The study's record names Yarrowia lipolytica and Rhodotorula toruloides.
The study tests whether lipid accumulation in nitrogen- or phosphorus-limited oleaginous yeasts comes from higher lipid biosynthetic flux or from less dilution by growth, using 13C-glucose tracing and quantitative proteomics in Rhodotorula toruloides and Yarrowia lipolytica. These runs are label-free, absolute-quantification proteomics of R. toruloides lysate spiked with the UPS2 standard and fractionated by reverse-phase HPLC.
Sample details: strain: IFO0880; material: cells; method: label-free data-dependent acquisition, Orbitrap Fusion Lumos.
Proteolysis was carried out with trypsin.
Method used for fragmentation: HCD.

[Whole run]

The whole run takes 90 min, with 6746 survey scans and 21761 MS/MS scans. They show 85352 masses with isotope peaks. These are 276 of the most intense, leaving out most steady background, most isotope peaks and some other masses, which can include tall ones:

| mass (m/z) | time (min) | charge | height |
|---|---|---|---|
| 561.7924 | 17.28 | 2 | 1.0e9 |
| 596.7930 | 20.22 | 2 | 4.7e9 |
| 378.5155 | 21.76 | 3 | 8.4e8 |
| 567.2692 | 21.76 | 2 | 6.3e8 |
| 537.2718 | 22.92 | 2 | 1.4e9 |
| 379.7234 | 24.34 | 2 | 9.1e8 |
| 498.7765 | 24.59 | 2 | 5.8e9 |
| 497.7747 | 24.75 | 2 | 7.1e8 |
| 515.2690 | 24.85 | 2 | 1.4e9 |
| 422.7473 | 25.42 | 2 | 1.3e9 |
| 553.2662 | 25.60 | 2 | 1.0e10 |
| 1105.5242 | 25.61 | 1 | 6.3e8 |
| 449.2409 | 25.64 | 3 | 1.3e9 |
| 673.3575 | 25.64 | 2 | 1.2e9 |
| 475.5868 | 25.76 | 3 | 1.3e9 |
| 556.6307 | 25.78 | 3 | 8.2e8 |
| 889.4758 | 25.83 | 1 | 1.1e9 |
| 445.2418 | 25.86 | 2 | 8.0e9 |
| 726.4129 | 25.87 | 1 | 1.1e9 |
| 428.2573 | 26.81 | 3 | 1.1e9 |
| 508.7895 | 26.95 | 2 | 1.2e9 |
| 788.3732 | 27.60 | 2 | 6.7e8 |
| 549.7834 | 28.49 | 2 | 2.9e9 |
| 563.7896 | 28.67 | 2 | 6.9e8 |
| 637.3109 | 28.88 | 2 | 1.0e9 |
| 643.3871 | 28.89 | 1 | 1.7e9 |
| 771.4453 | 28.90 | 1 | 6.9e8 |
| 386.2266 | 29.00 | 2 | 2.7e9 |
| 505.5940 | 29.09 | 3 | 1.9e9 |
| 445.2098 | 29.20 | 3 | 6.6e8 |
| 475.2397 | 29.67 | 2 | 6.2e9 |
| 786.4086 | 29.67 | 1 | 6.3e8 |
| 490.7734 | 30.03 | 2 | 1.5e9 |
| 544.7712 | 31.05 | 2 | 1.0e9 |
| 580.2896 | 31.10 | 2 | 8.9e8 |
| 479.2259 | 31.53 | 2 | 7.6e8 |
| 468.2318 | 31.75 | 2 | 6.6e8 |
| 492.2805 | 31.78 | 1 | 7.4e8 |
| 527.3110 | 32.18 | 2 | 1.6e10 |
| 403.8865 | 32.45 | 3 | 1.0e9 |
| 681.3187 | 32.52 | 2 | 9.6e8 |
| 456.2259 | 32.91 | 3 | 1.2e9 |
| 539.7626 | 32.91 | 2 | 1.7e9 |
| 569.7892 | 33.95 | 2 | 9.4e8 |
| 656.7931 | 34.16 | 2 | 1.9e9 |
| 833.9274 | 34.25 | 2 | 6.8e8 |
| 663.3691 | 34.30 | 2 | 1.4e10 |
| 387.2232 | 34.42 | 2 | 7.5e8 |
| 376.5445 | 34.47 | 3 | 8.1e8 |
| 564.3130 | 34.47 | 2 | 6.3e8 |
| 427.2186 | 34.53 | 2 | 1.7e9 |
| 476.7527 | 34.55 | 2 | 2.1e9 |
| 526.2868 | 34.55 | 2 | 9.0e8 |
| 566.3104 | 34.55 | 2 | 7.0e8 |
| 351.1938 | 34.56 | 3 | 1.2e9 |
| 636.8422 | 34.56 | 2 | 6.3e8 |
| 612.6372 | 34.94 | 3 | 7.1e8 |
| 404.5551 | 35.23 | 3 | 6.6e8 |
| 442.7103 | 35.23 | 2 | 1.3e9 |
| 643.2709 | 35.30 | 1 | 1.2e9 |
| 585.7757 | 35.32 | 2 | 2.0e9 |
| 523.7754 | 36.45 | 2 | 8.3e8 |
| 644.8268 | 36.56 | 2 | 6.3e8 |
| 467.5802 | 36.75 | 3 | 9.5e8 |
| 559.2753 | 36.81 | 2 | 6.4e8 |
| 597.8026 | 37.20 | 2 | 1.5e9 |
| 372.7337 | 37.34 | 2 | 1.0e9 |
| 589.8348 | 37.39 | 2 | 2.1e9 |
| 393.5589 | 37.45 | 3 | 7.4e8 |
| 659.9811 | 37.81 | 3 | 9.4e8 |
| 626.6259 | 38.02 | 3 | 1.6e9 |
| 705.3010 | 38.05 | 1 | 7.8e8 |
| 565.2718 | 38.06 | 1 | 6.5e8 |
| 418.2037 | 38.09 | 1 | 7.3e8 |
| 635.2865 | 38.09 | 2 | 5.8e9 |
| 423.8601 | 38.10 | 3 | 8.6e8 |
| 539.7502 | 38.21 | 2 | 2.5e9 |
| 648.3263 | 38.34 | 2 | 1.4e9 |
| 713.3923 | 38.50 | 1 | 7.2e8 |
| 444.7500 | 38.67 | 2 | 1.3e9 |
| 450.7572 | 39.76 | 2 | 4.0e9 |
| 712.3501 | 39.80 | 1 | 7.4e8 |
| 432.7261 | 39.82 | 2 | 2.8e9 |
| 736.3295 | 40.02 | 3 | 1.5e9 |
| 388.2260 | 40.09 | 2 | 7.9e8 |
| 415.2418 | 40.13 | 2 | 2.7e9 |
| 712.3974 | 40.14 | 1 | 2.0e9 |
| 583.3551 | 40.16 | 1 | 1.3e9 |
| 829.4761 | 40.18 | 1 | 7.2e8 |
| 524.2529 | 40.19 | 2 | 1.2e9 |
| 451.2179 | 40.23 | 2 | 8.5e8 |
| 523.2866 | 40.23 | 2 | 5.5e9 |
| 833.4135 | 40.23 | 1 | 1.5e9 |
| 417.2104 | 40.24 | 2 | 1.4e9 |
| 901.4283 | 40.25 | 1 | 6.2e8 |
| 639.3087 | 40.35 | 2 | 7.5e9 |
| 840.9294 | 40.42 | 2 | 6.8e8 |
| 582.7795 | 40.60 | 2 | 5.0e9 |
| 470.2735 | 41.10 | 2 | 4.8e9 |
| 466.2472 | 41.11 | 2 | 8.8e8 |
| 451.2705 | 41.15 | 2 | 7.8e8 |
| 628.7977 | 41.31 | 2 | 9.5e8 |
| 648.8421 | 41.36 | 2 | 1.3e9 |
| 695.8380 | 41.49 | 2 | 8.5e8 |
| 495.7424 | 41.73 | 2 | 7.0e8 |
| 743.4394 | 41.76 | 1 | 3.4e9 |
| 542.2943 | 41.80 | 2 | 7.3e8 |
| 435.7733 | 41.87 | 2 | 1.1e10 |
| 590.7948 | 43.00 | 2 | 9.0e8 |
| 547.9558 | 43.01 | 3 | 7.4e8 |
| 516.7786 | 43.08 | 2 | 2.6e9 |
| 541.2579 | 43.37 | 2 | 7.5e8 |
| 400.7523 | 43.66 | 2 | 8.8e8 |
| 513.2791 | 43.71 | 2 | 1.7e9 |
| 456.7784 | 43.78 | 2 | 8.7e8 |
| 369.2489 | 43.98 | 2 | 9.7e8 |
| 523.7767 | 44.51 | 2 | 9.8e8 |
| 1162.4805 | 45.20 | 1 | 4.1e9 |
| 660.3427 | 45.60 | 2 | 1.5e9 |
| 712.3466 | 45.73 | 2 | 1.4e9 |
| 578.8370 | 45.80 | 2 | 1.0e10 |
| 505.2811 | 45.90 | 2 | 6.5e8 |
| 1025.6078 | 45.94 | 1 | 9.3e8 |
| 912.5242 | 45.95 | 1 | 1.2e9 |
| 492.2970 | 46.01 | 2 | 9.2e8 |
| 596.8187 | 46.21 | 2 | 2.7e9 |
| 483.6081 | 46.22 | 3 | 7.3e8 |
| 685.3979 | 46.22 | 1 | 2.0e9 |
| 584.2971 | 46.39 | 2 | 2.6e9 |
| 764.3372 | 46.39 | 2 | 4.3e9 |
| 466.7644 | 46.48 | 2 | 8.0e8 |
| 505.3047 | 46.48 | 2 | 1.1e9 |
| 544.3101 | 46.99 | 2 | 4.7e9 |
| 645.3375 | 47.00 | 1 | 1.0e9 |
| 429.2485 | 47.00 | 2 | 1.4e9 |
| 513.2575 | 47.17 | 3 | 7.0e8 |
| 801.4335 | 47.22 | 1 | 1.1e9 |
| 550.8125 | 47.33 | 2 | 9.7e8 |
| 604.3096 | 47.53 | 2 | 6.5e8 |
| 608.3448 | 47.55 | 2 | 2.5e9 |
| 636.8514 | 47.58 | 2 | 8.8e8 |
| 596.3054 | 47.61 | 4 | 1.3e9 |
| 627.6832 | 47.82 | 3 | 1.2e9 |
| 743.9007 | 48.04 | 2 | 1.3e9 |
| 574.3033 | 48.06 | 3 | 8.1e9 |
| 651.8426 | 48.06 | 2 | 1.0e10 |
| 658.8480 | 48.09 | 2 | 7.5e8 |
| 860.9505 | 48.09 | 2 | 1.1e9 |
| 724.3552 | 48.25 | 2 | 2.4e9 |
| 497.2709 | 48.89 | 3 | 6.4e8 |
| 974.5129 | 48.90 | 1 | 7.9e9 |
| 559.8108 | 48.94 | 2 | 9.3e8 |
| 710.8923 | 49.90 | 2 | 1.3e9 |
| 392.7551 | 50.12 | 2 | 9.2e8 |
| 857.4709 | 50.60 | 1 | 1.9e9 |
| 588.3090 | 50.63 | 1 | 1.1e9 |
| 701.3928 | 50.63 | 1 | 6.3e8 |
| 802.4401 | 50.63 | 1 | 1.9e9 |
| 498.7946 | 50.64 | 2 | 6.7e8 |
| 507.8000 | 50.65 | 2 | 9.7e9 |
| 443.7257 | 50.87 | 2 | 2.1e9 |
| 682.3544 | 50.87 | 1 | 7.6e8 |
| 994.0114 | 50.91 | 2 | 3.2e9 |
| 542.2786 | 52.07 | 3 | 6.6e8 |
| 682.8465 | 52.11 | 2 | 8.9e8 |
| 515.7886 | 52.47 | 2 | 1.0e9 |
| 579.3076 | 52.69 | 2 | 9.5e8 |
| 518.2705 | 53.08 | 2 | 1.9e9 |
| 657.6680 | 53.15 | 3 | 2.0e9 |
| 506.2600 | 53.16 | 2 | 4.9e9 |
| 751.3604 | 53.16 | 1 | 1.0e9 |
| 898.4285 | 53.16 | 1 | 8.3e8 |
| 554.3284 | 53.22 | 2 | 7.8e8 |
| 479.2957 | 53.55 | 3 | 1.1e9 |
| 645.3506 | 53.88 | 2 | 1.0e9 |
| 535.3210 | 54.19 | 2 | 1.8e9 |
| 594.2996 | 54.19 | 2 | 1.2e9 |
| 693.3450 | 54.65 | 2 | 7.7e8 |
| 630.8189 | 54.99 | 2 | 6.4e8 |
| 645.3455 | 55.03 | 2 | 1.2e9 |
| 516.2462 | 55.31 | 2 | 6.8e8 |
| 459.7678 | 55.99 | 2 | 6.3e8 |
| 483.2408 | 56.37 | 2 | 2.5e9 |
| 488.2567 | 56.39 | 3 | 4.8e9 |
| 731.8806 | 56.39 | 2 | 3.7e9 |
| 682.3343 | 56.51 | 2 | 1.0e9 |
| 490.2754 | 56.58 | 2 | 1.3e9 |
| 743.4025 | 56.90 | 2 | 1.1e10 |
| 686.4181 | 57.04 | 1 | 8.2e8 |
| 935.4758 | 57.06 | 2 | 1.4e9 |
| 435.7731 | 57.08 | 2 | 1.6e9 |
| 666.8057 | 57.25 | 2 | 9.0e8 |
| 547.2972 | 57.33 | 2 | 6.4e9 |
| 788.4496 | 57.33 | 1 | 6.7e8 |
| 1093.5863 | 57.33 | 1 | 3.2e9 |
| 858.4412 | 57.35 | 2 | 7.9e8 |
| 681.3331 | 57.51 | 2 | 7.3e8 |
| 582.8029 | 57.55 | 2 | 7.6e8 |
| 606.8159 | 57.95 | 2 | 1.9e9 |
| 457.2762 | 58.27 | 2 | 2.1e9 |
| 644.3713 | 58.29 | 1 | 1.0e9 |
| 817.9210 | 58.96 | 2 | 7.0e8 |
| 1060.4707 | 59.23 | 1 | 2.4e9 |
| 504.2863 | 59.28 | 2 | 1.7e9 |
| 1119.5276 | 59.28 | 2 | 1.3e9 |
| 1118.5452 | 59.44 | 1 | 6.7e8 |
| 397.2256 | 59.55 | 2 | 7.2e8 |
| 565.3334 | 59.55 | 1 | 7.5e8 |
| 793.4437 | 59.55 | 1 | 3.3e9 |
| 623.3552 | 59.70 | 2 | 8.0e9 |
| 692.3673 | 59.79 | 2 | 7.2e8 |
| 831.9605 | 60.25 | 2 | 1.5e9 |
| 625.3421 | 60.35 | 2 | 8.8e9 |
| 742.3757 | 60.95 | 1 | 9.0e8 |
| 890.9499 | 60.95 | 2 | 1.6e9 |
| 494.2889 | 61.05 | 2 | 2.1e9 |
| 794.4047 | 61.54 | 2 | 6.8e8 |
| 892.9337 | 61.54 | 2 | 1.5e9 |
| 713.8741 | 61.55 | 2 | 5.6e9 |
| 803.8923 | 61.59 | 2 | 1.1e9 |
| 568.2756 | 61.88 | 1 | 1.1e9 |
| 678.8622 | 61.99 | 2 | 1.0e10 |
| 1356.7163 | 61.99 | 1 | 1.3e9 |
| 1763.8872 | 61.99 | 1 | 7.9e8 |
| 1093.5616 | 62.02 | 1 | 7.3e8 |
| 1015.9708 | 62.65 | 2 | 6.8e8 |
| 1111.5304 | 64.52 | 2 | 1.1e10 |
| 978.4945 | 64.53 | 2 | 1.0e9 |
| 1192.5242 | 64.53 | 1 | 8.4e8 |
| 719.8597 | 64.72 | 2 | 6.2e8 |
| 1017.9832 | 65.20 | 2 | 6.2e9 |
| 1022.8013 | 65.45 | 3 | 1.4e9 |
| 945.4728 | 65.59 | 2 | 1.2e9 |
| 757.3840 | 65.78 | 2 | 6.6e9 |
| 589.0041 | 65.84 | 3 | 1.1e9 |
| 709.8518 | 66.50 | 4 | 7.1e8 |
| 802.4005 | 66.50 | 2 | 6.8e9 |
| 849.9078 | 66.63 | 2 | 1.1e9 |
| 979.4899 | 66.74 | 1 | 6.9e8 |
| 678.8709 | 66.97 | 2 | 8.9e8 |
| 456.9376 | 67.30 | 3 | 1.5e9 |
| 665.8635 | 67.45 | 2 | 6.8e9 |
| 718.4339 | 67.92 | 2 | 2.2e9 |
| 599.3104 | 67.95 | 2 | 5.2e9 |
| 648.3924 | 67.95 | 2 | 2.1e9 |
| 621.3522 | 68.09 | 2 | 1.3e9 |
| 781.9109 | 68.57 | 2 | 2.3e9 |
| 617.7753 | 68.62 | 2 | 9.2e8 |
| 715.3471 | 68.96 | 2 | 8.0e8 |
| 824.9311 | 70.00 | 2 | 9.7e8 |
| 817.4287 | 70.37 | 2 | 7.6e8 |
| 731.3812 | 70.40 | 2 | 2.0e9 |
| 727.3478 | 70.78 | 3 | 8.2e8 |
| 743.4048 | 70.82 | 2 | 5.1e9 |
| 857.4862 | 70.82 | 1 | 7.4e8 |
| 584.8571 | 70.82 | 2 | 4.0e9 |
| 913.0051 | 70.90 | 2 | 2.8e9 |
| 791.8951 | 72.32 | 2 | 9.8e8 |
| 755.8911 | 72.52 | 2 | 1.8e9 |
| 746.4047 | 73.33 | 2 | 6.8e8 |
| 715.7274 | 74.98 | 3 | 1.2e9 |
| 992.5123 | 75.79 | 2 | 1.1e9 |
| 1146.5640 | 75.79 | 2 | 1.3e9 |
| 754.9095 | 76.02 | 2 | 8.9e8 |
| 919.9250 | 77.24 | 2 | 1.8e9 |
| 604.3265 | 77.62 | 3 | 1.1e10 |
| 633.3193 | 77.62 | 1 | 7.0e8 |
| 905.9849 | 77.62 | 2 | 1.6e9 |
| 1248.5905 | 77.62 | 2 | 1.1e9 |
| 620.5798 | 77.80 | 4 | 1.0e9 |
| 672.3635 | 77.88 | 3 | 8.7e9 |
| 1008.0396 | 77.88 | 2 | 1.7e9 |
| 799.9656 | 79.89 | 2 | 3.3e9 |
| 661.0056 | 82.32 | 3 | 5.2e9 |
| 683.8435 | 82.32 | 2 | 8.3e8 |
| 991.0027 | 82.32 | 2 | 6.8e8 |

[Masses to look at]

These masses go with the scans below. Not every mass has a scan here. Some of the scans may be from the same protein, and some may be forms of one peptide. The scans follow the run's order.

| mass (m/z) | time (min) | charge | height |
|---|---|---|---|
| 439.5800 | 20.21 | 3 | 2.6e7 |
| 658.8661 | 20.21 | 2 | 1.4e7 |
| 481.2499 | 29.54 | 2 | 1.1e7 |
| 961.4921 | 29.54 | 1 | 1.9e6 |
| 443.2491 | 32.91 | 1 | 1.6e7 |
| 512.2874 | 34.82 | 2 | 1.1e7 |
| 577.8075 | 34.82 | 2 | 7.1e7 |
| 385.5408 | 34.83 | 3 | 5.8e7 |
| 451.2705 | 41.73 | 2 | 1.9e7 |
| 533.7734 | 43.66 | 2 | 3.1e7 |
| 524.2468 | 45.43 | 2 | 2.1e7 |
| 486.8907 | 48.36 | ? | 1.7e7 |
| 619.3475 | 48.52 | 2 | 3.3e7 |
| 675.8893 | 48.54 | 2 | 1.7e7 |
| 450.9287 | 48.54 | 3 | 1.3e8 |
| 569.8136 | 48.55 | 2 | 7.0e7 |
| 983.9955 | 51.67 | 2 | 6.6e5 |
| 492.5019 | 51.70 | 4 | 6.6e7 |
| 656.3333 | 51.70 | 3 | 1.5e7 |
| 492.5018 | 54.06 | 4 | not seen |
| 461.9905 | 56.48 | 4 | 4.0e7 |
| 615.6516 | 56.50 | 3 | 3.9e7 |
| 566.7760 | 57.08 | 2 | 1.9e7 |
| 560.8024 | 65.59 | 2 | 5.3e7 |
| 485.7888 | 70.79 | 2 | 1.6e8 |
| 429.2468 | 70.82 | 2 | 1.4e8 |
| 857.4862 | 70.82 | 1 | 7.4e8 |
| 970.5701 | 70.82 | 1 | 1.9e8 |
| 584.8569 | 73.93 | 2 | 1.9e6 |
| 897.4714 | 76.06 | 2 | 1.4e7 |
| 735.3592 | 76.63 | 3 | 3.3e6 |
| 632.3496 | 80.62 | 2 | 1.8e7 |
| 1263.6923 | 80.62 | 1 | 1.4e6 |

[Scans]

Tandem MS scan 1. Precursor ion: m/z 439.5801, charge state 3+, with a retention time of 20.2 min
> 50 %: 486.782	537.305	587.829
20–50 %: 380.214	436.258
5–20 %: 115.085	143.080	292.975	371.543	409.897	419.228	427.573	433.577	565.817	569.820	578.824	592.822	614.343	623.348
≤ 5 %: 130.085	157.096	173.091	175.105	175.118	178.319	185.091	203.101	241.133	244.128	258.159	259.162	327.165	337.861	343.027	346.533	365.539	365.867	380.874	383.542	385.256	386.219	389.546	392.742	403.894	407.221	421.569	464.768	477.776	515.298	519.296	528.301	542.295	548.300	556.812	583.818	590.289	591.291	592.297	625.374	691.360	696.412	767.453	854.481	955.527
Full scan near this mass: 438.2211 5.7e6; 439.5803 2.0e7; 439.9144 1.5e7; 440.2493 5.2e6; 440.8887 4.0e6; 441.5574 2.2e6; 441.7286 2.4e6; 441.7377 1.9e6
Peptide: AATTTSAATRPLR
How sure: high
Peak annotations: {"587.829": "y11++", "486.782": "y9++", "537.305": "y10++", "436.258": "y8++", "115.085": "a2", "623.348": "y12++", "143.080": "b2", "433.577": "prec-H2O+++", "614.343": "y12-H2O++", "578.824": "y11-H2O++", "175.118": "y1", "185.091": "int. TT-H2O", "392.742": "y7++", "203.101": "int. TT", "528.301": "y10-H2O++", "696.412": "y6-NH3", "625.374": "y5-NH3", "854.481": "y8-NH3", "767.453": "y7-NH3", "385.256": "y3", "175.105": "int. TT-CO", "244.128": "b3", "327.165": "b4-H2O", "955.527": "y9-NH3", "173.091": "int. AT", "477.776": "y9-H2O++"}

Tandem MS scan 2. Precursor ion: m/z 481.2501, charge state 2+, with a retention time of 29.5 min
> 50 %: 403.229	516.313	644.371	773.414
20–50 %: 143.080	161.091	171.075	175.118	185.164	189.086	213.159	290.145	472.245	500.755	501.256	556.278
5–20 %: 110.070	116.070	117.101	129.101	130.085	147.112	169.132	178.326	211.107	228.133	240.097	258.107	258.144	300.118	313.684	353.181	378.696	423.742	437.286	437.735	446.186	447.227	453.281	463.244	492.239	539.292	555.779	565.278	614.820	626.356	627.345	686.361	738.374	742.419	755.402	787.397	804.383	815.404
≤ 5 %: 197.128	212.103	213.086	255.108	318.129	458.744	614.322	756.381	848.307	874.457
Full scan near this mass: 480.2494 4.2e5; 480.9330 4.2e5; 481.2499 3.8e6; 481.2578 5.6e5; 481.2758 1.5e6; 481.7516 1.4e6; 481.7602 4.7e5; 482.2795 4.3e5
Peptide: STEQLIDR
How sure: high
Peak annotations: {"773.414": "y6", "644.371": "y5", "516.313": "y4", "403.229": "y3", "290.145": "y2", "175.118": "y1", "161.091": "a2", "189.086": "b2", "171.075": "b2-H2O", "472.245": "prec-H2O++", "300.118": "b3-H2O", "627.345": "y5-NH3", "755.402": "y6-H2O", "240.097": "int. EQ-H2O", "258.107": "int. EQ", "626.356": "y5-H2O", "446.186": "b4", "313.684": "y5-H2O++", "437.735": "y7++", "378.696": "y6-NH3++", "874.457": "y7", "756.381": "y6-NH3", "318.129": "b3"}

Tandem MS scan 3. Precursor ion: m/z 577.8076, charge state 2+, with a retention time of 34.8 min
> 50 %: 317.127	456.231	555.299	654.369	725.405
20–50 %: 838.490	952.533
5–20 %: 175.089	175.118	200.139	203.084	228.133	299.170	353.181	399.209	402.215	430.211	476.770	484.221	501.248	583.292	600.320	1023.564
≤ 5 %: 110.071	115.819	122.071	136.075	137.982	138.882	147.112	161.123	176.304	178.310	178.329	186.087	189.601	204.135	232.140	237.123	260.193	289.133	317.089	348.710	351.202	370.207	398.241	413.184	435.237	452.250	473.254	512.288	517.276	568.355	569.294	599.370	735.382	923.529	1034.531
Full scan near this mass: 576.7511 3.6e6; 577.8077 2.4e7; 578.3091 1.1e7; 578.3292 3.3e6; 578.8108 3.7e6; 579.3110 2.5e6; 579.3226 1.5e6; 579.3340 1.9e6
Peptide: MANLAVVGSHR
How sure: high
Peak annotations: {"725.405": "y7", "654.369": "y6", "555.299": "y5", "317.127": "b3", "456.231": "y4", "838.490": "y8", "952.533": "y9", "402.215": "a4", "203.084": "b2", "299.170": "int. ANL", "200.139": "int. NL-CO", "175.089": "a2", "175.118": "y1", "501.248": "b5", "430.211": "b4", "228.133": "int. NL", "476.770": "y9++", "583.292": "b6-NH3", "1023.564": "y10", "600.320": "b6", "484.221": "b5-NH3", "399.209": "y3", "473.254": "a5", "370.207": "int. ANLA", "569.294": "prec-NH3++", "186.087": "int. AN", "398.241": "int. NLAV", "512.288": "y10++", "413.184": "b4-NH3", "289.133": "a3", "110.071": "immonium H"}

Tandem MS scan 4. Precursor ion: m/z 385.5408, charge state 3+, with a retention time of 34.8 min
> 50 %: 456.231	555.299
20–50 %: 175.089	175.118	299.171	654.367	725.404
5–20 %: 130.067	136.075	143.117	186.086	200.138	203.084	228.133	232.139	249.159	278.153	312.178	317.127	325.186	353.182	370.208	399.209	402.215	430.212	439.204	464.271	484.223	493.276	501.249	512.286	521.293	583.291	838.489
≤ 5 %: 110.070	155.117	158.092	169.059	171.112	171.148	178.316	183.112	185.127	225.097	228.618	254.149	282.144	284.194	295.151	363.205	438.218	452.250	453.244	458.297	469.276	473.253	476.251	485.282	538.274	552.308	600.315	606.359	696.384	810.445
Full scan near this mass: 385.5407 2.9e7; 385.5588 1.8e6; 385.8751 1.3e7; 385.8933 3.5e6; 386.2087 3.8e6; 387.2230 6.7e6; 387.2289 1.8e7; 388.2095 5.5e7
Same neutral mass as scan 3, in a different charge state and at about the same time. Recurring here: that scan's y1, y3, y4, y5, y6, y7, y8 and y10++.
Peptide: MANLAVVGSHR
How sure: high
Peak annotations: {"456.231": "y4", "555.299": "y5", "654.367": "y6", "725.404": "y7", "299.171": "int. ANL", "175.089": "a2", "175.118": "y1", "200.138": "int. NL-CO", "186.086": "int. AN", "317.127": "b3", "228.133": "int. NL", "399.209": "y3", "501.249": "b5", "278.153": "y5++", "203.084": "b2", "370.208": "int. ANLA", "430.212": "b4", "439.204": "y4-NH3", "838.489": "y8", "512.286": "y10++", "484.223": "b5-NH3", "143.117": "int. AV-CO", "402.215": "a4", "583.291": "b6-NH3", "312.178": "y2", "228.618": "y4++", "438.218": "y4-H2O", "110.070": "immonium H", "538.274": "y5-NH3", "185.127": "int. LA", "600.315": "b6", "473.253": "a5", "171.112": "int. AV", "225.097": "int. SH", "158.092": "y1-NH3", "363.205": "y7++", "295.151": "y2-NH3", "284.194": "int. LAV"}

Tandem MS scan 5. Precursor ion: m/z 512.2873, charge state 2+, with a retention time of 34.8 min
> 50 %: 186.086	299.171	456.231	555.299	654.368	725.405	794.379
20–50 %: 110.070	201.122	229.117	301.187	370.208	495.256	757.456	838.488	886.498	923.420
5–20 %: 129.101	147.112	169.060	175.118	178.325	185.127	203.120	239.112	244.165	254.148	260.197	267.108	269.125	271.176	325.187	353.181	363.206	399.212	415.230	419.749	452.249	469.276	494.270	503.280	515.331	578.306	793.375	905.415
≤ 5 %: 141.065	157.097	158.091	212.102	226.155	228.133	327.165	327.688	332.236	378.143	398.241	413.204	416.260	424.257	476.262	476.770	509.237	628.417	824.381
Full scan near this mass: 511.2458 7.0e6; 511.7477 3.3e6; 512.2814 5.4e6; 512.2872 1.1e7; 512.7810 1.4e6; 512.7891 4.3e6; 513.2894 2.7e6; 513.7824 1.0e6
Compared with scan 4, the neutral mass is about 131.04 Da lighter. The two peak together, so the shorter may have broken off the longer in the ion source. Recurring here: scan 4's y1, y3, y4, y5, y6, y7, y7++ and y8. Shifted by that mass: scan 4's b3 to 186.086 (b2 here), b4 to 299.171 (b3 here), b5 to 370.208 (b4 here), b6 to 469.276 (b5 here).
Peptide: ANLAVVGSHR
How sure: high
Peak annotations: {"555.299": "y5", "654.368": "y6", "725.405": "y7", "186.086": "b2", "456.231": "y4", "299.171": "b3", "110.070": "immonium H", "838.488": "y8", "370.208": "b4", "175.118": "y1", "353.181": "b4-NH3", "419.749": "y8++", "469.276": "b5", "169.060": "b2-NH3", "452.249": "b5-NH3", "399.212": "y3", "503.280": "prec-H2O++", "271.176": "a3", "363.206": "y7++", "129.101": "int. VG-CO", "185.127": "int. LA", "228.133": "int. NL", "327.688": "y6++", "158.091": "a2", "476.770": "y9++", "157.097": "int. VG", "398.241": "int. NLAV"}

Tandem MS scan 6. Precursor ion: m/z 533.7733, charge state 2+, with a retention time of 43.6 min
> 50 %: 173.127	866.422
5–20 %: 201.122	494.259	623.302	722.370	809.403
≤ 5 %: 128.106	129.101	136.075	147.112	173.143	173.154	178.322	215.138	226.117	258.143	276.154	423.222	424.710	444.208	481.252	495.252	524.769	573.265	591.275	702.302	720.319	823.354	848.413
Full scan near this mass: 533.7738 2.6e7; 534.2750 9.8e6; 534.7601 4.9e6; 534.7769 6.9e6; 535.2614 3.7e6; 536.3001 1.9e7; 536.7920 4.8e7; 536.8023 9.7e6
Peptide: SIGSVEAFEK
How sure: high
Peak annotations: {"866.422": "y8", "173.127": "a2", "201.122": "b2", "623.302": "y5", "809.403": "y7", "722.370": "y6", "494.259": "y4", "423.222": "y3", "848.413": "y8-H2O", "258.143": "b3", "524.769": "prec-H2O++", "276.154": "y2", "147.112": "y1", "424.710": "y8-H2O++", "129.101": "y1-H2O", "481.252": "y9-H2O++"}

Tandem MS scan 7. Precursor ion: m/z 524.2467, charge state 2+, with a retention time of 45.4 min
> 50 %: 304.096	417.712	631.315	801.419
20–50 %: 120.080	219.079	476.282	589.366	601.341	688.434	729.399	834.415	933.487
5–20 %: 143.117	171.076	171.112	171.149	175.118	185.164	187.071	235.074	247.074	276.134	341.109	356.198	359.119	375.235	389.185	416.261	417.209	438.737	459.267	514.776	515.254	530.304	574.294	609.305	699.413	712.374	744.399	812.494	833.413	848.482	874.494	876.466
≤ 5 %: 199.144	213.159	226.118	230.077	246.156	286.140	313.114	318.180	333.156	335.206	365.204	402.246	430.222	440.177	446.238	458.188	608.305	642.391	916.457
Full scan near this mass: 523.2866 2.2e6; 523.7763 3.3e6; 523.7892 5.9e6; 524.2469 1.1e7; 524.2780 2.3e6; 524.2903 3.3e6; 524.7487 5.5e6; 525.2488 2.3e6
Peptide: DMGLGN(deam)GGLGR
How sure: high
Peak annotations: {"631.315": "y7", "801.419": "y9", "304.096": "b3", "219.079": "a2", "247.074": "b2", "574.294": "y6", "459.267": "y5", "744.399": "y8", "175.118": "y1", "230.077": "int. GN(deam)G", "286.140": "int. LGN(deam)", "402.246": "y4"}

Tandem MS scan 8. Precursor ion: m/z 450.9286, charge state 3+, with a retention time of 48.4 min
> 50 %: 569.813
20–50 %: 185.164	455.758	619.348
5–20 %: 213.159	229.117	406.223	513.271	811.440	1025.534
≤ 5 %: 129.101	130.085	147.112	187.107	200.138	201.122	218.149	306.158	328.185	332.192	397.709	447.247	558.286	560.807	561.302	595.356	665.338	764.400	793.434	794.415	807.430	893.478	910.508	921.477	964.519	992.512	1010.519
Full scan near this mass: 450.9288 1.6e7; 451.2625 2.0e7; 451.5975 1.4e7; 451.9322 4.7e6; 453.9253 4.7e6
Peptide: LVLDVPRPENAK
How sure: high
Peak annotations: {"569.813": "y10++", "185.164": "a2", "455.758": "y8++", "619.348": "y11++", "811.440": "y7", "513.271": "y9++", "213.159": "b2", "406.223": "y7++", "1025.534": "y9", "229.117": "int. LD", "147.112": "y1", "328.185": "int. VLD", "794.415": "y7-NH3", "129.101": "y1-H2O", "910.508": "y8", "130.085": "y1-NH3", "397.709": "y7-NH3++", "218.149": "y2", "561.302": "y10-NH3++", "665.338": "int. PRPENA", "332.192": "y3", "558.286": "y5", "447.247": "y8-NH3++", "793.434": "y7-H2O", "893.478": "y8-NH3", "201.122": "y2-NH3", "200.138": "y2-H2O", "560.807": "y10-H2O++"}

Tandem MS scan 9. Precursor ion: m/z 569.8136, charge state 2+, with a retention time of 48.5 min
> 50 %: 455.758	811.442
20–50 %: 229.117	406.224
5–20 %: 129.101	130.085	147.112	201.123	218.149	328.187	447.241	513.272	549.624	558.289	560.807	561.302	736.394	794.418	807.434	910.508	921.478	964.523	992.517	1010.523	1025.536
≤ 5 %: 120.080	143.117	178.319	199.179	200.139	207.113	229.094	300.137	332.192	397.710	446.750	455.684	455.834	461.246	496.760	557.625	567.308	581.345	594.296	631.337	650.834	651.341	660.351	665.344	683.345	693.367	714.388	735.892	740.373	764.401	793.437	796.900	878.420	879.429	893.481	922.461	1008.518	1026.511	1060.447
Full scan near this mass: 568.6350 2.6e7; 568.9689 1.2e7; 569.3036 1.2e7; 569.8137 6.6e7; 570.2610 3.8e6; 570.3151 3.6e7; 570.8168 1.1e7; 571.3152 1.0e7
Against scan 8, the neutral mass is about 212.15 Da lighter. The two peak together, so the shorter may have broken off the longer in the ion source. The peaks in common include that scan's y3, y5, y7, y7++, y8, y8++, y9 and y9++.
Peptide: LDVPRPENAK
How sure: high
Peak annotations: {"455.758": "y8++", "811.442": "y7", "406.224": "y7++", "229.117": "b2", "992.517": "b9", "147.112": "y1", "794.418": "y7-NH3", "921.478": "b8", "129.101": "y1-H2O", "1025.536": "y9", "910.508": "y8", "964.523": "a9", "513.272": "y9++", "130.085": "y1-NH3", "558.289": "y5", "807.434": "b7", "561.302": "prec-NH3++", "560.807": "prec-H2O++", "201.123": "a2", "218.149": "y2", "328.187": "b3", "447.241": "y8-NH3++", "793.437": "y7-H2O", "581.345": "b5", "397.710": "y7-NH3++", "332.192": "y3", "1008.518": "y9-NH3", "496.760": "b9++", "714.388": "y6", "893.481": "y8-NH3", "200.139": "y2-H2O", "594.296": "int. PRPEN", "461.246": "b8++", "446.750": "y8-H2O++"}

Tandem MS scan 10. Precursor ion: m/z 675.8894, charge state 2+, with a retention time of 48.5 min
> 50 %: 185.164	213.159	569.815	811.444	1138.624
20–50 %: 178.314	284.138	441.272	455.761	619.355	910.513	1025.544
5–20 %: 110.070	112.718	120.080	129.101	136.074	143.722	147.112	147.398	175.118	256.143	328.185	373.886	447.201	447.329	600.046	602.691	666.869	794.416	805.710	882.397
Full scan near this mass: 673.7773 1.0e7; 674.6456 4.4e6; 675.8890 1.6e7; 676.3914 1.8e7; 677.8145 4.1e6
Same neutral mass as scan 8, at another charge and at about the same time. Recurring here: scan 8's b2, y1, y7, y8, y8++, y9, y10++ and y11++.
Peptide: LVLDVPRPENAK
How sure: high
Peak annotations: {"811.444": "y7", "1138.624": "y10", "569.815": "y10++", "185.164": "a2", "213.159": "b2", "1025.544": "y9", "910.513": "y8", "619.355": "y11++", "455.761": "y8++", "441.272": "b4", "794.416": "y7-NH3", "328.185": "int. VLD", "129.101": "y1-H2O", "147.112": "y1"}

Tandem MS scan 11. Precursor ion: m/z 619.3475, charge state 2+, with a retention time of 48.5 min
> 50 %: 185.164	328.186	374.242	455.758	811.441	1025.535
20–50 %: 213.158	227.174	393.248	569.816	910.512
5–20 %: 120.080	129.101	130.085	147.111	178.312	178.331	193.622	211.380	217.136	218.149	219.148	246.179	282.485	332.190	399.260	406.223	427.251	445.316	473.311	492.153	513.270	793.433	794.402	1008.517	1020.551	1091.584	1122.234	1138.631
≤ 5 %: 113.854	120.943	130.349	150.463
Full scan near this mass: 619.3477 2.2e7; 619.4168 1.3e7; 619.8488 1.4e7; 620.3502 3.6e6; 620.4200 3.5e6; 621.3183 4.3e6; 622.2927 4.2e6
Against scan 9, the neutral mass is about 99.07 Da heavier. The two peak together, so the shorter may have broken off the longer in the ion source. The peaks in common include that scan's y2, y3, y7, y7++, y8, y8++, y9 and y9++. Shifted by that mass: that scan's b2 to 328.186 (b3 here), b3 to 427.251 (b4 here), b8 to 1020.551 (b9 here), b9 to 1091.584 (b10 here).
Peptide: VLDVPRPENAK
How sure: high
Peak annotations: {"1025.535": "y9", "811.441": "y7", "328.186": "b3", "185.164": "a2", "455.758": "y8++", "569.816": "y10++", "910.512": "y8", "213.158": "b2", "147.111": "y1", "513.270": "y9++", "129.101": "y1-H2O", "406.223": "y7++", "399.260": "a4", "794.402": "y7-NH3", "1091.584": "b10", "1020.551": "b9", "1138.631": "y10", "1008.517": "y9-NH3", "130.085": "y1-NH3", "793.433": "y7-H2O", "427.251": "b4", "332.190": "y3", "218.149": "y2"}

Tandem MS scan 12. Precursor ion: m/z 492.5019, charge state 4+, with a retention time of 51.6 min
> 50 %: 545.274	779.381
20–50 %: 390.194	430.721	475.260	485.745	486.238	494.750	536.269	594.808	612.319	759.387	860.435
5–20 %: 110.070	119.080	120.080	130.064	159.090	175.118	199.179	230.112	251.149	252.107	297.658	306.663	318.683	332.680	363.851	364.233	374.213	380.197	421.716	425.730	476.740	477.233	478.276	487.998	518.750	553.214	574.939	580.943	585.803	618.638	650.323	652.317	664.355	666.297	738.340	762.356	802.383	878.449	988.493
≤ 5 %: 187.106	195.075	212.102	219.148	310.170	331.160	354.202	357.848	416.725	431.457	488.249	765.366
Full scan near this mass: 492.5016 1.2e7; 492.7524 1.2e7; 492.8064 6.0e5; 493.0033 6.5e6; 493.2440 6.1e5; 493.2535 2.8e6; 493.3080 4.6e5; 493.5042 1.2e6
Peptide: LIHNWDVTQTFHTQAR
How sure: high
Peak annotations: {"545.274": "y9++", "779.381": "b6", "486.238": "y8-NH3++", "860.435": "y7", "390.194": "b6++", "612.319": "y5", "485.745": "y8-H2O++", "594.808": "y10++", "475.260": "y4", "430.721": "y7++", "759.387": "y6", "494.750": "y8++", "536.269": "y9-H2O++", "553.214": "int. HNWD", "230.112": "int. TQ", "306.663": "y5++", "652.317": "y11++", "878.449": "b7", "110.070": "immonium H", "580.943": "y14+++", "364.233": "b3", "199.179": "a2", "618.638": "y15+++", "478.276": "b4", "380.197": "y6++", "252.107": "int. HN", "585.803": "y10-H2O++", "664.355": "b5", "421.716": "y7-H2O++", "374.213": "y3", "802.383": "y13++", "175.118": "y1", "159.090": "immonium W", "762.356": "b6-NH3", "363.851": "y9+++", "487.998": "prec-H2O++++", "251.149": "int. IH", "332.680": "b5++", "988.493": "y8", "297.658": "y5-H2O++", "120.080": "immonium F", "331.160": "int. TQT", "488.249": "prec-NH3++++", "212.102": "int. TQ-H2O"}

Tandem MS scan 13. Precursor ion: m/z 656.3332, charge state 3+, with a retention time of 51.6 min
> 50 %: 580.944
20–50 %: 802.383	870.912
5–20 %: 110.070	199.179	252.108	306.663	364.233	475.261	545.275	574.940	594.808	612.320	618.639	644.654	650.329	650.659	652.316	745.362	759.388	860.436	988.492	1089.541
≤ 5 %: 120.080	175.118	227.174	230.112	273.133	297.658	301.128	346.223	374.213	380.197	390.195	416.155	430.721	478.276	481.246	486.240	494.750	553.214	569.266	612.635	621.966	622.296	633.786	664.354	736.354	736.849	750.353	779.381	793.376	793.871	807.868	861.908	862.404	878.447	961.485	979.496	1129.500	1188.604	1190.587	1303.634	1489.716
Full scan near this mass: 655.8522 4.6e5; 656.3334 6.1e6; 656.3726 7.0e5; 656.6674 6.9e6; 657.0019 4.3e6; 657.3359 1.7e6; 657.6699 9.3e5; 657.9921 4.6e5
The same neutral mass as scan 12, at another charge and at about the same time. Shared peaks include that scan's y8, y8++, y9++, y10++, y11++, y13++, y14+++ and y15+++.
Peptide: LIHNWDVTQTFHTQAR
How sure: high
Peak annotations: {"580.944": "y14+++", "802.383": "y13++", "870.912": "y14++", "612.320": "y5", "745.362": "y12++", "650.659": "prec-NH3+++", "110.070": "immonium H", "860.436": "y7", "364.233": "b3", "475.261": "y4", "759.388": "y6", "618.639": "y15+++", "199.179": "a2", "650.329": "prec-H2O+++", "1089.541": "y9", "652.316": "y11++", "252.108": "int. HN", "988.492": "y8", "545.275": "y9++", "594.808": "y10++", "306.663": "y5++", "793.871": "y13-NH3++", "878.447": "b7", "478.276": "b4", "779.381": "b6", "1303.634": "y11", "793.376": "y13-H2O++", "430.721": "y7++", "862.404": "y14-NH3++", "175.118": "y1", "380.197": "y6++", "120.080": "immonium F", "374.213": "y3", "301.128": "int. NW", "416.155": "int. NWD", "736.849": "y12-NH3++", "553.214": "int. HNWD", "346.223": "b3-H2O", "494.750": "y8++", "664.354": "b5", "736.354": "y12-H2O++", "979.496": "b8", "297.658": "y5-H2O++", "861.908": "y14-H2O++", "1188.604": "y10", "961.485": "b8-H2O", "230.112": "int. TQ", "273.133": "int. NW-CO", "481.246": "b8-H2O++", "1489.716": "y12", "1190.587": "b10-H2O", "227.174": "b2", "486.240": "y8-NH3++", "390.195": "b6++"}

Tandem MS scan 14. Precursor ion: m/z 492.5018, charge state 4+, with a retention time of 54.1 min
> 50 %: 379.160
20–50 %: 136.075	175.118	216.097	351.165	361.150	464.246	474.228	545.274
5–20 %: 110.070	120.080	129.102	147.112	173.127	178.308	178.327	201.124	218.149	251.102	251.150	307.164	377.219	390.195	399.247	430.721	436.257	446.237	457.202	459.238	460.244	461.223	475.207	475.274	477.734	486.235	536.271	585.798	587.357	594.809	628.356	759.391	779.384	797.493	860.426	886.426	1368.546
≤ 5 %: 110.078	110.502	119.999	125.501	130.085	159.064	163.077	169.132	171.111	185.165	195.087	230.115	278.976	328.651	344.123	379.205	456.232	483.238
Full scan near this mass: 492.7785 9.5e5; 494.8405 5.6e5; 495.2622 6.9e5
The same neutral mass as scan 13, at another charge, but 2 min later. The peaks in common include that scan's b6, b6++, y1, y6, y7, y7++, y9++ and y10++.
Peptide: LIHNWDVTQTFHTQAR
How sure: fairly high
Peak annotations: {"545.274": "y9++", "175.118": "y1", "120.080": "immonium F", "110.070": "immonium H", "779.384": "b6", "536.271": "y9-H2O++", "486.235": "y8-NH3++", "390.195": "b6++", "759.391": "y6", "594.809": "y10++", "860.426": "y7", "585.798": "y10-H2O++", "430.721": "y7++"}

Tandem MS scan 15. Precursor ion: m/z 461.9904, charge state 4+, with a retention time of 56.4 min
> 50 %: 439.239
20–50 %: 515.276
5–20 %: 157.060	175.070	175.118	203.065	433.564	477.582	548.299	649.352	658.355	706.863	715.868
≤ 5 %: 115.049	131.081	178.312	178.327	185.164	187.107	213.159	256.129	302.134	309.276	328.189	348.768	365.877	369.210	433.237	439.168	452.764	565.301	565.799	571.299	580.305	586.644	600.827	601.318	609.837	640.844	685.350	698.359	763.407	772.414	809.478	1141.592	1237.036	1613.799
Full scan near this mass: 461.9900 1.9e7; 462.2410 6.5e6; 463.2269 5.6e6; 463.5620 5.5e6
Peptide: SDVLDPALMRPGRFDR
How sure: fairly high
Peak annotations: {"439.239": "y11+++", "515.276": "y13+++", "649.352": "y11-H2O++", "477.582": "y12+++", "548.299": "y14+++", "658.355": "y11++", "203.065": "b2", "175.070": "a2", "175.118": "y1", "715.868": "y12++", "706.863": "y12-H2O++", "185.164": "int. VL-CO", "763.407": "y13-H2O++", "302.134": "b3", "565.799": "y9-NH3++", "586.644": "y15+++", "772.414": "y13++", "213.159": "int. VL", "601.318": "y10-NH3++", "600.827": "y10-H2O++", "328.189": "int. DVL", "565.301": "y9-H2O++"}

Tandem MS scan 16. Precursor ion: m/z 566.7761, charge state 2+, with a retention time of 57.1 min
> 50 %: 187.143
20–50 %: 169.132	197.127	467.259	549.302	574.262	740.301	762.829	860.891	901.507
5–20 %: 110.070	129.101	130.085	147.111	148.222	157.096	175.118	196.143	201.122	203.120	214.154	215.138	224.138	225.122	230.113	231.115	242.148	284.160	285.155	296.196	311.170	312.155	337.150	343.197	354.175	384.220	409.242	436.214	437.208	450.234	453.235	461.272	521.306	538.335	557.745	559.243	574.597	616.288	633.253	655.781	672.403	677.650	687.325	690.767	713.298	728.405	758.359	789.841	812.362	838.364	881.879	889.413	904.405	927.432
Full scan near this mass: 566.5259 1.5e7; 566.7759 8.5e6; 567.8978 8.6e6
Peptide: none found

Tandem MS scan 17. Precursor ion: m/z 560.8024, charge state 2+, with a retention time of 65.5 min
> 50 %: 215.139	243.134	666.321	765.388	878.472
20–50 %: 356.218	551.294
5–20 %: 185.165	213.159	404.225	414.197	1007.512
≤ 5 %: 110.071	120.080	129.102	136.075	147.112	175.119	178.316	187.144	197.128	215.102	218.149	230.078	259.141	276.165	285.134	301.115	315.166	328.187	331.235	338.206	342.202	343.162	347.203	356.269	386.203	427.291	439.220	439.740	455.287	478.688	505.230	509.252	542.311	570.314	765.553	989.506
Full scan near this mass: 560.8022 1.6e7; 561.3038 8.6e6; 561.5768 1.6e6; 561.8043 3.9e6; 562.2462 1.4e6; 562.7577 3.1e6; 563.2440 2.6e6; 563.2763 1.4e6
Peptide: LELVDFGATR
How sure: high
Peak annotations: {"878.472": "y8", "666.321": "y6", "243.134": "b2", "765.388": "y7", "215.139": "a2", "551.294": "y5", "356.218": "b3", "404.225": "y4", "1007.512": "y9", "185.165": "int. LV-CO", "213.159": "int. LV", "328.187": "int. LVD", "427.291": "a4", "439.740": "y8++", "989.506": "y9-H2O", "175.119": "y1", "455.287": "b4", "347.203": "y3", "570.314": "b5", "120.080": "immonium F", "342.202": "int. ELV", "276.165": "y2", "259.141": "y2-NH3", "338.206": "b3-H2O", "215.102": "int. VD"}

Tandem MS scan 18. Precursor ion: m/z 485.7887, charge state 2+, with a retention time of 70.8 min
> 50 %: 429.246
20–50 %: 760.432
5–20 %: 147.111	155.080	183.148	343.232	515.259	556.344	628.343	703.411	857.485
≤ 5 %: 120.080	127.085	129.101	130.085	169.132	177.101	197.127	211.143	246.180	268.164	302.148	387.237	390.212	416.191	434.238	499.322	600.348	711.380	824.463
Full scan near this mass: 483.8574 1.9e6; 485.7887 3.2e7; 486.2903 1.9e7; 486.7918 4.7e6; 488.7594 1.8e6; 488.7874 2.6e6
Peptide: LPGFGGVPVK
How sure: high
Peak annotations: {"429.246": "y9++", "760.432": "y8", "343.232": "y3", "857.485": "y9", "556.344": "y6", "703.411": "y7", "515.259": "int. PGFGGV", "183.148": "a2", "147.111": "y1", "155.080": "int. PG", "628.343": "b7", "211.143": "b2", "302.148": "int. PGF", "130.085": "y1-NH3", "129.101": "y1-H2O", "824.463": "b9", "499.322": "y5", "600.348": "a7", "268.164": "b3", "246.180": "y2", "416.191": "int. PGFGG", "197.127": "int. VP", "169.132": "int. VP-CO", "120.080": "immonium F", "127.085": "int. PG-CO"}

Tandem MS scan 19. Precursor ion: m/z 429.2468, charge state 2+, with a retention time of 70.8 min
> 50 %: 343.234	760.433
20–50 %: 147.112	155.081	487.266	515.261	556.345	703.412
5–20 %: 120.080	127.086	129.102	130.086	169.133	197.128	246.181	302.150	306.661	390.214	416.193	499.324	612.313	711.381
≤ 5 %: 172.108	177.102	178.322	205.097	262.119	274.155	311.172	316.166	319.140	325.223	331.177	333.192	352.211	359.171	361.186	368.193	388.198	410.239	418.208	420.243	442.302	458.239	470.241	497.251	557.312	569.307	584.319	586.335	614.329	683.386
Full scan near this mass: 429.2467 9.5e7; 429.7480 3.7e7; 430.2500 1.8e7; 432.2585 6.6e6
Relative to scan 18, this peptide measures about 113.08 Da lighter. The two peak together, so the shorter may have broken off the longer in the ion source. Shared peaks include that scan's y1, y2, y3, y5, y6, y7 and y8. Shifted by that mass: scan 18's b3 to 155.081 (b2 here), b7 to 515.261 (b6 here), b9 to 711.381 (b8 here).
Peptide: PGFGGVPVK
How sure: high
Peak annotations: {"760.433": "y8", "343.234": "y3", "155.081": "b2", "703.412": "y7", "515.261": "b6", "556.345": "y6", "147.112": "y1", "487.266": "a6", "130.086": "y1-NH3", "127.086": "a2", "129.102": "y1-H2O", "120.080": "immonium F", "302.150": "b3", "416.193": "b5", "169.133": "int. VP-CO", "197.128": "int. VP", "612.313": "b7", "246.181": "y2", "711.381": "b8", "499.324": "y5", "584.319": "a7", "683.386": "a8", "388.198": "a5", "359.171": "b4", "325.223": "y3-H2O", "497.251": "b6-H2O", "352.211": "y7++", "319.140": "int. GFGG", "442.302": "y4", "274.155": "a3", "262.119": "int. GFG", "331.177": "a4", "361.186": "int. FGGV", "420.243": "prec-H2O++", "177.102": "int. GF-CO", "311.172": "int. GGVP", "205.097": "int. GF"}

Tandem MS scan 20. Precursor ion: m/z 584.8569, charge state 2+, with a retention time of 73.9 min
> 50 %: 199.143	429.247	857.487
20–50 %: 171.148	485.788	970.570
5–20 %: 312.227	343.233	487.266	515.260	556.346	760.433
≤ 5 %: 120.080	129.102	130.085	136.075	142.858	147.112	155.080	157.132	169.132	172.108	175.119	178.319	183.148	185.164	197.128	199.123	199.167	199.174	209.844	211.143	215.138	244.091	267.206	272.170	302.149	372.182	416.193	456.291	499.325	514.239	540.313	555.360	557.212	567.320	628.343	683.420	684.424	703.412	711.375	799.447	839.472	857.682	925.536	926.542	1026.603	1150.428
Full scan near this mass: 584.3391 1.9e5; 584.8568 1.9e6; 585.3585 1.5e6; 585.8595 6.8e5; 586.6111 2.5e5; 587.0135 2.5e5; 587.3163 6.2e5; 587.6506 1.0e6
Compared with scan 18, this peptide measures about 198.14 Da heavier. Recurring here: scan 18's y1, y3, y5, y6, y7, y8, y9 and y9++.
Peptide: VVLPGFGGVPVK
How sure: high
Peak annotations: {"857.487": "y9", "429.247": "y9++", "199.143": "b2", "171.148": "a2", "485.788": "y10++", "970.570": "y10", "760.433": "y8", "343.233": "y3", "515.260": "int. PGFGGV", "312.227": "b3", "556.346": "y6", "703.412": "y7", "155.080": "int. PG", "147.112": "y1", "120.080": "immonium F", "129.102": "y1-H2O", "197.128": "int. VP", "416.193": "int. PGFGG", "499.325": "y5", "183.148": "int. LP-CO", "302.149": "int. PGF", "130.085": "y1-NH3", "211.143": "int. LP", "169.132": "int. VP-CO"}

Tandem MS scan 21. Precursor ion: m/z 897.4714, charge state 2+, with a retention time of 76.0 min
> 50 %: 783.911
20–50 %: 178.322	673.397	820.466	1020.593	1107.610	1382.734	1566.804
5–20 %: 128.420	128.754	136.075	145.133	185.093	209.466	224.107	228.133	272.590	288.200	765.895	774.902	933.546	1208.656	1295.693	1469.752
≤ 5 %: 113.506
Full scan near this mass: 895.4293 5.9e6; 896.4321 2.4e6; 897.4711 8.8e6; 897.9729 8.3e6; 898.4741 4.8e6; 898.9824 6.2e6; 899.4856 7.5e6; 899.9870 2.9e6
Peptide: LNPSSSTSSLFSNALLR
How sure: high
Peak annotations: {"783.911": "y15++", "1020.593": "y9", "820.466": "y7", "1107.610": "y10", "673.397": "y6", "1382.734": "y13", "1566.804": "y15", "1295.693": "y12", "933.546": "y8", "1208.656": "y11", "228.133": "b2", "774.902": "y15-H2O++", "1469.752": "y14", "288.200": "y2", "185.093": "int. PS"}

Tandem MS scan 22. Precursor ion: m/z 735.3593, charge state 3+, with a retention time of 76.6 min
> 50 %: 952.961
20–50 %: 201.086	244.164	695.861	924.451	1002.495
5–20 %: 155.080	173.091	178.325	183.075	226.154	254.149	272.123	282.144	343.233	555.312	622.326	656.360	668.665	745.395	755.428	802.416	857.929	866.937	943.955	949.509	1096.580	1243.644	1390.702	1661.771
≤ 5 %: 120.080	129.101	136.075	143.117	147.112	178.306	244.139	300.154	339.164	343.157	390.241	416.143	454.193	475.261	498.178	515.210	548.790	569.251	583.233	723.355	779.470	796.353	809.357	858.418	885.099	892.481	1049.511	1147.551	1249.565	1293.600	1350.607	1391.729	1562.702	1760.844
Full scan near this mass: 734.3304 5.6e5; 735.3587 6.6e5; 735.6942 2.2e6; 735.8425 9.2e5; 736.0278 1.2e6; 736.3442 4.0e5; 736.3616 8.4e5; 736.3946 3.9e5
Peptide: EAVGDENVFFFGHVTPDVPK
How sure: high
Peak annotations: {"952.961": "y17++", "244.164": "y2", "695.861": "y12++", "201.086": "b2", "1002.495": "y18++", "924.451": "y16++", "866.937": "y15++", "802.416": "y14++", "1390.702": "y12", "173.091": "a2", "668.665": "y18+++", "183.075": "b2-H2O", "555.312": "y5", "949.509": "y9", "745.395": "y13++", "622.326": "y11++", "282.144": "b3-H2O", "1243.644": "y11", "1096.580": "y10", "343.233": "y3", "943.955": "y17-H2O++", "656.360": "y6", "272.123": "int. VGD", "755.428": "y7", "857.929": "y15-H2O++", "226.154": "y2-H2O", "858.418": "y15-NH3++", "300.154": "b3", "892.481": "y8", "796.353": "b8-H2O", "120.080": "immonium F", "147.112": "y1", "454.193": "b5-H2O", "416.143": "int. GDEN", "475.261": "y9++", "129.101": "y1-H2O", "339.164": "b4-H2O", "583.233": "b6-H2O", "548.790": "y10++"}

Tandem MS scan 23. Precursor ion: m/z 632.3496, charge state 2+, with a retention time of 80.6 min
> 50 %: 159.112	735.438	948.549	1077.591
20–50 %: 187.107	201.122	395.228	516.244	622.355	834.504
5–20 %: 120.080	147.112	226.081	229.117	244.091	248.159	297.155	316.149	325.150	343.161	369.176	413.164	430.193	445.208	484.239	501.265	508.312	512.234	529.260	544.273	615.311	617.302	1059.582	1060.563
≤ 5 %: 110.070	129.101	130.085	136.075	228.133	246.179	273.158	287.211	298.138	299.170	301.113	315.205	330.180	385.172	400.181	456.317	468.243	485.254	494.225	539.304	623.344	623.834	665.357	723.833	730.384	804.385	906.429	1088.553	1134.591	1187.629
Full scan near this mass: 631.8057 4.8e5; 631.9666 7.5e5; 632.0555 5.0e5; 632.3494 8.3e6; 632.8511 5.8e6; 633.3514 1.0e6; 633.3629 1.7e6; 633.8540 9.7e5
Peptide: SVENVLNIFTK
How sure: high
Peak annotations: {"735.438": "y6", "1077.591": "y9", "159.112": "a2", "948.549": "y8", "187.107": "b2", "622.355": "y5", "834.504": "y7", "395.228": "y3", "201.122": "int. VE-CO", "120.080": "immonium F", "147.112": "y1", "508.312": "y4", "529.260": "b5", "248.159": "y2", "430.193": "b4", "1060.563": "y9-NH3", "1059.582": "y9-H2O", "316.149": "b3", "244.091": "int. EN", "229.117": "int. VE", "343.161": "int. VEN", "325.150": "int. VEN-H2O", "512.234": "b5-NH3", "226.081": "int. EN-H2O", "501.265": "a5", "413.164": "b4-NH3", "539.304": "y9++", "129.101": "y1-H2O", "623.834": "prec-NH3++", "228.133": "int. LN", "130.085": "y1-NH3", "298.138": "b3-H2O", "623.344": "prec-H2O++"}

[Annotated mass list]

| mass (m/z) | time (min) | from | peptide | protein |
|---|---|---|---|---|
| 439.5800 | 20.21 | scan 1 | AATTTSAATRPLR | BY PROTMAP: gi|472581915|gb|EMS19623.1| kinesin family member 20/23 [Rhodosporidium toruloides NP11] gi|647394960|emb|CDR36196.1| RHTO0S01e16358g1_1 [Rhodosporidium toruloides] (A0A0K3C8F1) |
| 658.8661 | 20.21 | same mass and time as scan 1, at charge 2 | AATTTSAATRPLR | BY PROTMAP: gi|472581915|gb|EMS19623.1| kinesin family member 20/23 [Rhodosporidium toruloides NP11] gi|647394960|emb|CDR36196.1| RHTO0S01e16358g1_1 [Rhodosporidium toruloides] (A0A0K3C8F1) |
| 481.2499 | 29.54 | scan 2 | STEQLIDR | Proteophosphoglycan ppg4 (A0A0K3C7B6) |
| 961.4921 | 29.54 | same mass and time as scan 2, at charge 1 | STEQLIDR | Proteophosphoglycan ppg4 (A0A0K3C7B6) |
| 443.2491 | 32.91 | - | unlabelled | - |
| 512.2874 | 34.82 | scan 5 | ANLAVVGSHR | Alpha-1,4 glucan phosphorylase (A0A0K3CEU2) |
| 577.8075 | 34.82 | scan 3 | MANLAVVGSHR | Alpha-1,4 glucan phosphorylase (A0A0K3CEU2) |
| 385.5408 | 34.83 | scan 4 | MANLAVVGSHR | Alpha-1,4 glucan phosphorylase (A0A0K3CEU2) |
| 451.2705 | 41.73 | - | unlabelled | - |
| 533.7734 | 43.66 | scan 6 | SIGSVEAFEK | Proteophosphoglycan ppg4 (A0A0K3C7B6) |
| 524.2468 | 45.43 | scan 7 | DMGLGN(deam)GGLGR | Alpha-1,4 glucan phosphorylase (A0A0K3CEU2) |
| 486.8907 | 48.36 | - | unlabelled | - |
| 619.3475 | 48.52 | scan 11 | VLDVPRPENAK | Proteophosphoglycan ppg4 (A0A0K3C7B6) |
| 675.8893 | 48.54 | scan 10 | LVLDVPRPENAK | Proteophosphoglycan ppg4 (A0A0K3C7B6) |
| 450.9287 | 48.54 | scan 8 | LVLDVPRPENAK | Proteophosphoglycan ppg4 (A0A0K3C7B6) |
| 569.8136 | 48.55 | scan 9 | LDVPRPENAK | Proteophosphoglycan ppg4 (A0A0K3C7B6) |
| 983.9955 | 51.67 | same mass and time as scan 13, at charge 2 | LIHNWDVTQTFHTQAR | Alpha-1,4 glucan phosphorylase (A0A0K3CEU2) |
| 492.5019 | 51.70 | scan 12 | LIHNWDVTQTFHTQAR | Alpha-1,4 glucan phosphorylase (A0A0K3CEU2) |
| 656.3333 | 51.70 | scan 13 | LIHNWDVTQTFHTQAR | Alpha-1,4 glucan phosphorylase (A0A0K3CEU2) |
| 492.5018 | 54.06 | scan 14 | LIHNWDVTQTFHTQAR | Alpha-1,4 glucan phosphorylase (A0A0K3CEU2) |
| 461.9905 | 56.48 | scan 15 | SDVLDPALMRPGRFDR | Proteophosphoglycan ppg4 (A0A0K3C7B6) |
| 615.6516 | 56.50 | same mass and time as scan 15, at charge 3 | SDVLDPALMRPGRFDR | Proteophosphoglycan ppg4 (A0A0K3C7B6) |
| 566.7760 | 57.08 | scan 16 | unlabelled | - |
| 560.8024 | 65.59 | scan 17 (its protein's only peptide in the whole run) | LELVDFGATR | ABC1 family-domain containing protein (A0A2S9ZZD9) (rests on one peptide) |
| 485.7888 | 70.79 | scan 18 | LPGFGGVPVK | RHTO0S05e05402g1_1 (A0A061B0S9) |
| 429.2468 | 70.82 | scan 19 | PGFGGVPVK | RHTO0S05e05402g1_1 (A0A061B0S9) |
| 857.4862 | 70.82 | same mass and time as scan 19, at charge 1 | PGFGGVPVK | RHTO0S05e05402g1_1 (A0A061B0S9) |
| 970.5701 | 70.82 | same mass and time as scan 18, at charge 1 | LPGFGGVPVK | RHTO0S05e05402g1_1 (A0A061B0S9) |
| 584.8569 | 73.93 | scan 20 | VVLPGFGGVPVK | RHTO0S05e05402g1_1 (A0A061B0S9) |
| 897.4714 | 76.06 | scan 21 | LNPSSSTSSLFSNALLR | BY PROTMAP: gi|472581915|gb|EMS19623.1| kinesin family member 20/23 [Rhodosporidium toruloides NP11] gi|647394960|emb|CDR36196.1| RHTO0S01e16358g1_1 [Rhodosporidium toruloides] (A0A0K3C8F1) |
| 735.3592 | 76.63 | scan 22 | EAVGDENVFFFGHVTPDVPK | Alpha-1,4 glucan phosphorylase (A0A0K3CEU2) |
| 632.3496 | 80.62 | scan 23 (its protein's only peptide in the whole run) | SVENVLNIFTK | Mitochondrial ribosomal subunit protein-domain containing protein (A0A0K3CLH9) (rests on one peptide) |
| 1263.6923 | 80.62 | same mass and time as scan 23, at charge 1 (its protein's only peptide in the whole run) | SVENVLNIFTK | Mitochondrial ribosomal subunit protein-domain containing protein (A0A0K3CLH9) (rests on one peptide) |

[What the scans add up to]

- Scans 1 and 21: 2 peptides of BY PROTMAP: gi|472581915|gb|EMS19623.1| kinesin family member 20/23 [Rhodosporidium toruloides NP11] gi|647394960|emb|CDR36196.1| RHTO0S01e16358g1_1 [Rhodosporidium toruloides] (FGENESH: predicted gene_1.748, A0A0K3C8F1). These scans cover residues 78-90 and 205-221 of its 1084 residues.
- Scans 2, 6, 8, 9, 10, 11 and 15: 6 peptides of Proteophosphoglycan ppg4 (FGENESH: predicted gene_2.624, A0A0K3C7B6). These scans cover residues 231-240, 486-501, 524-535 and 769-776 of its 955 residues.
- Scans 3, 4, 5, 7, 12, 13, 14 and 22: 5 peptides of Alpha-1,4 glucan phosphorylase (FGENESH: predicted gene_5.446, A0A0K3CEU2). These scans cover residues 437-452, 502-512, 811-821 and 1076-1095 of its 1205 residues.
- Scans 18, 19 and 20: 3 peptides of RHTO0S05e05402g1_1 (RHTO0S_05e05402g, A0A061B0S9). These scans cover residues 74-85 of its 105 residues.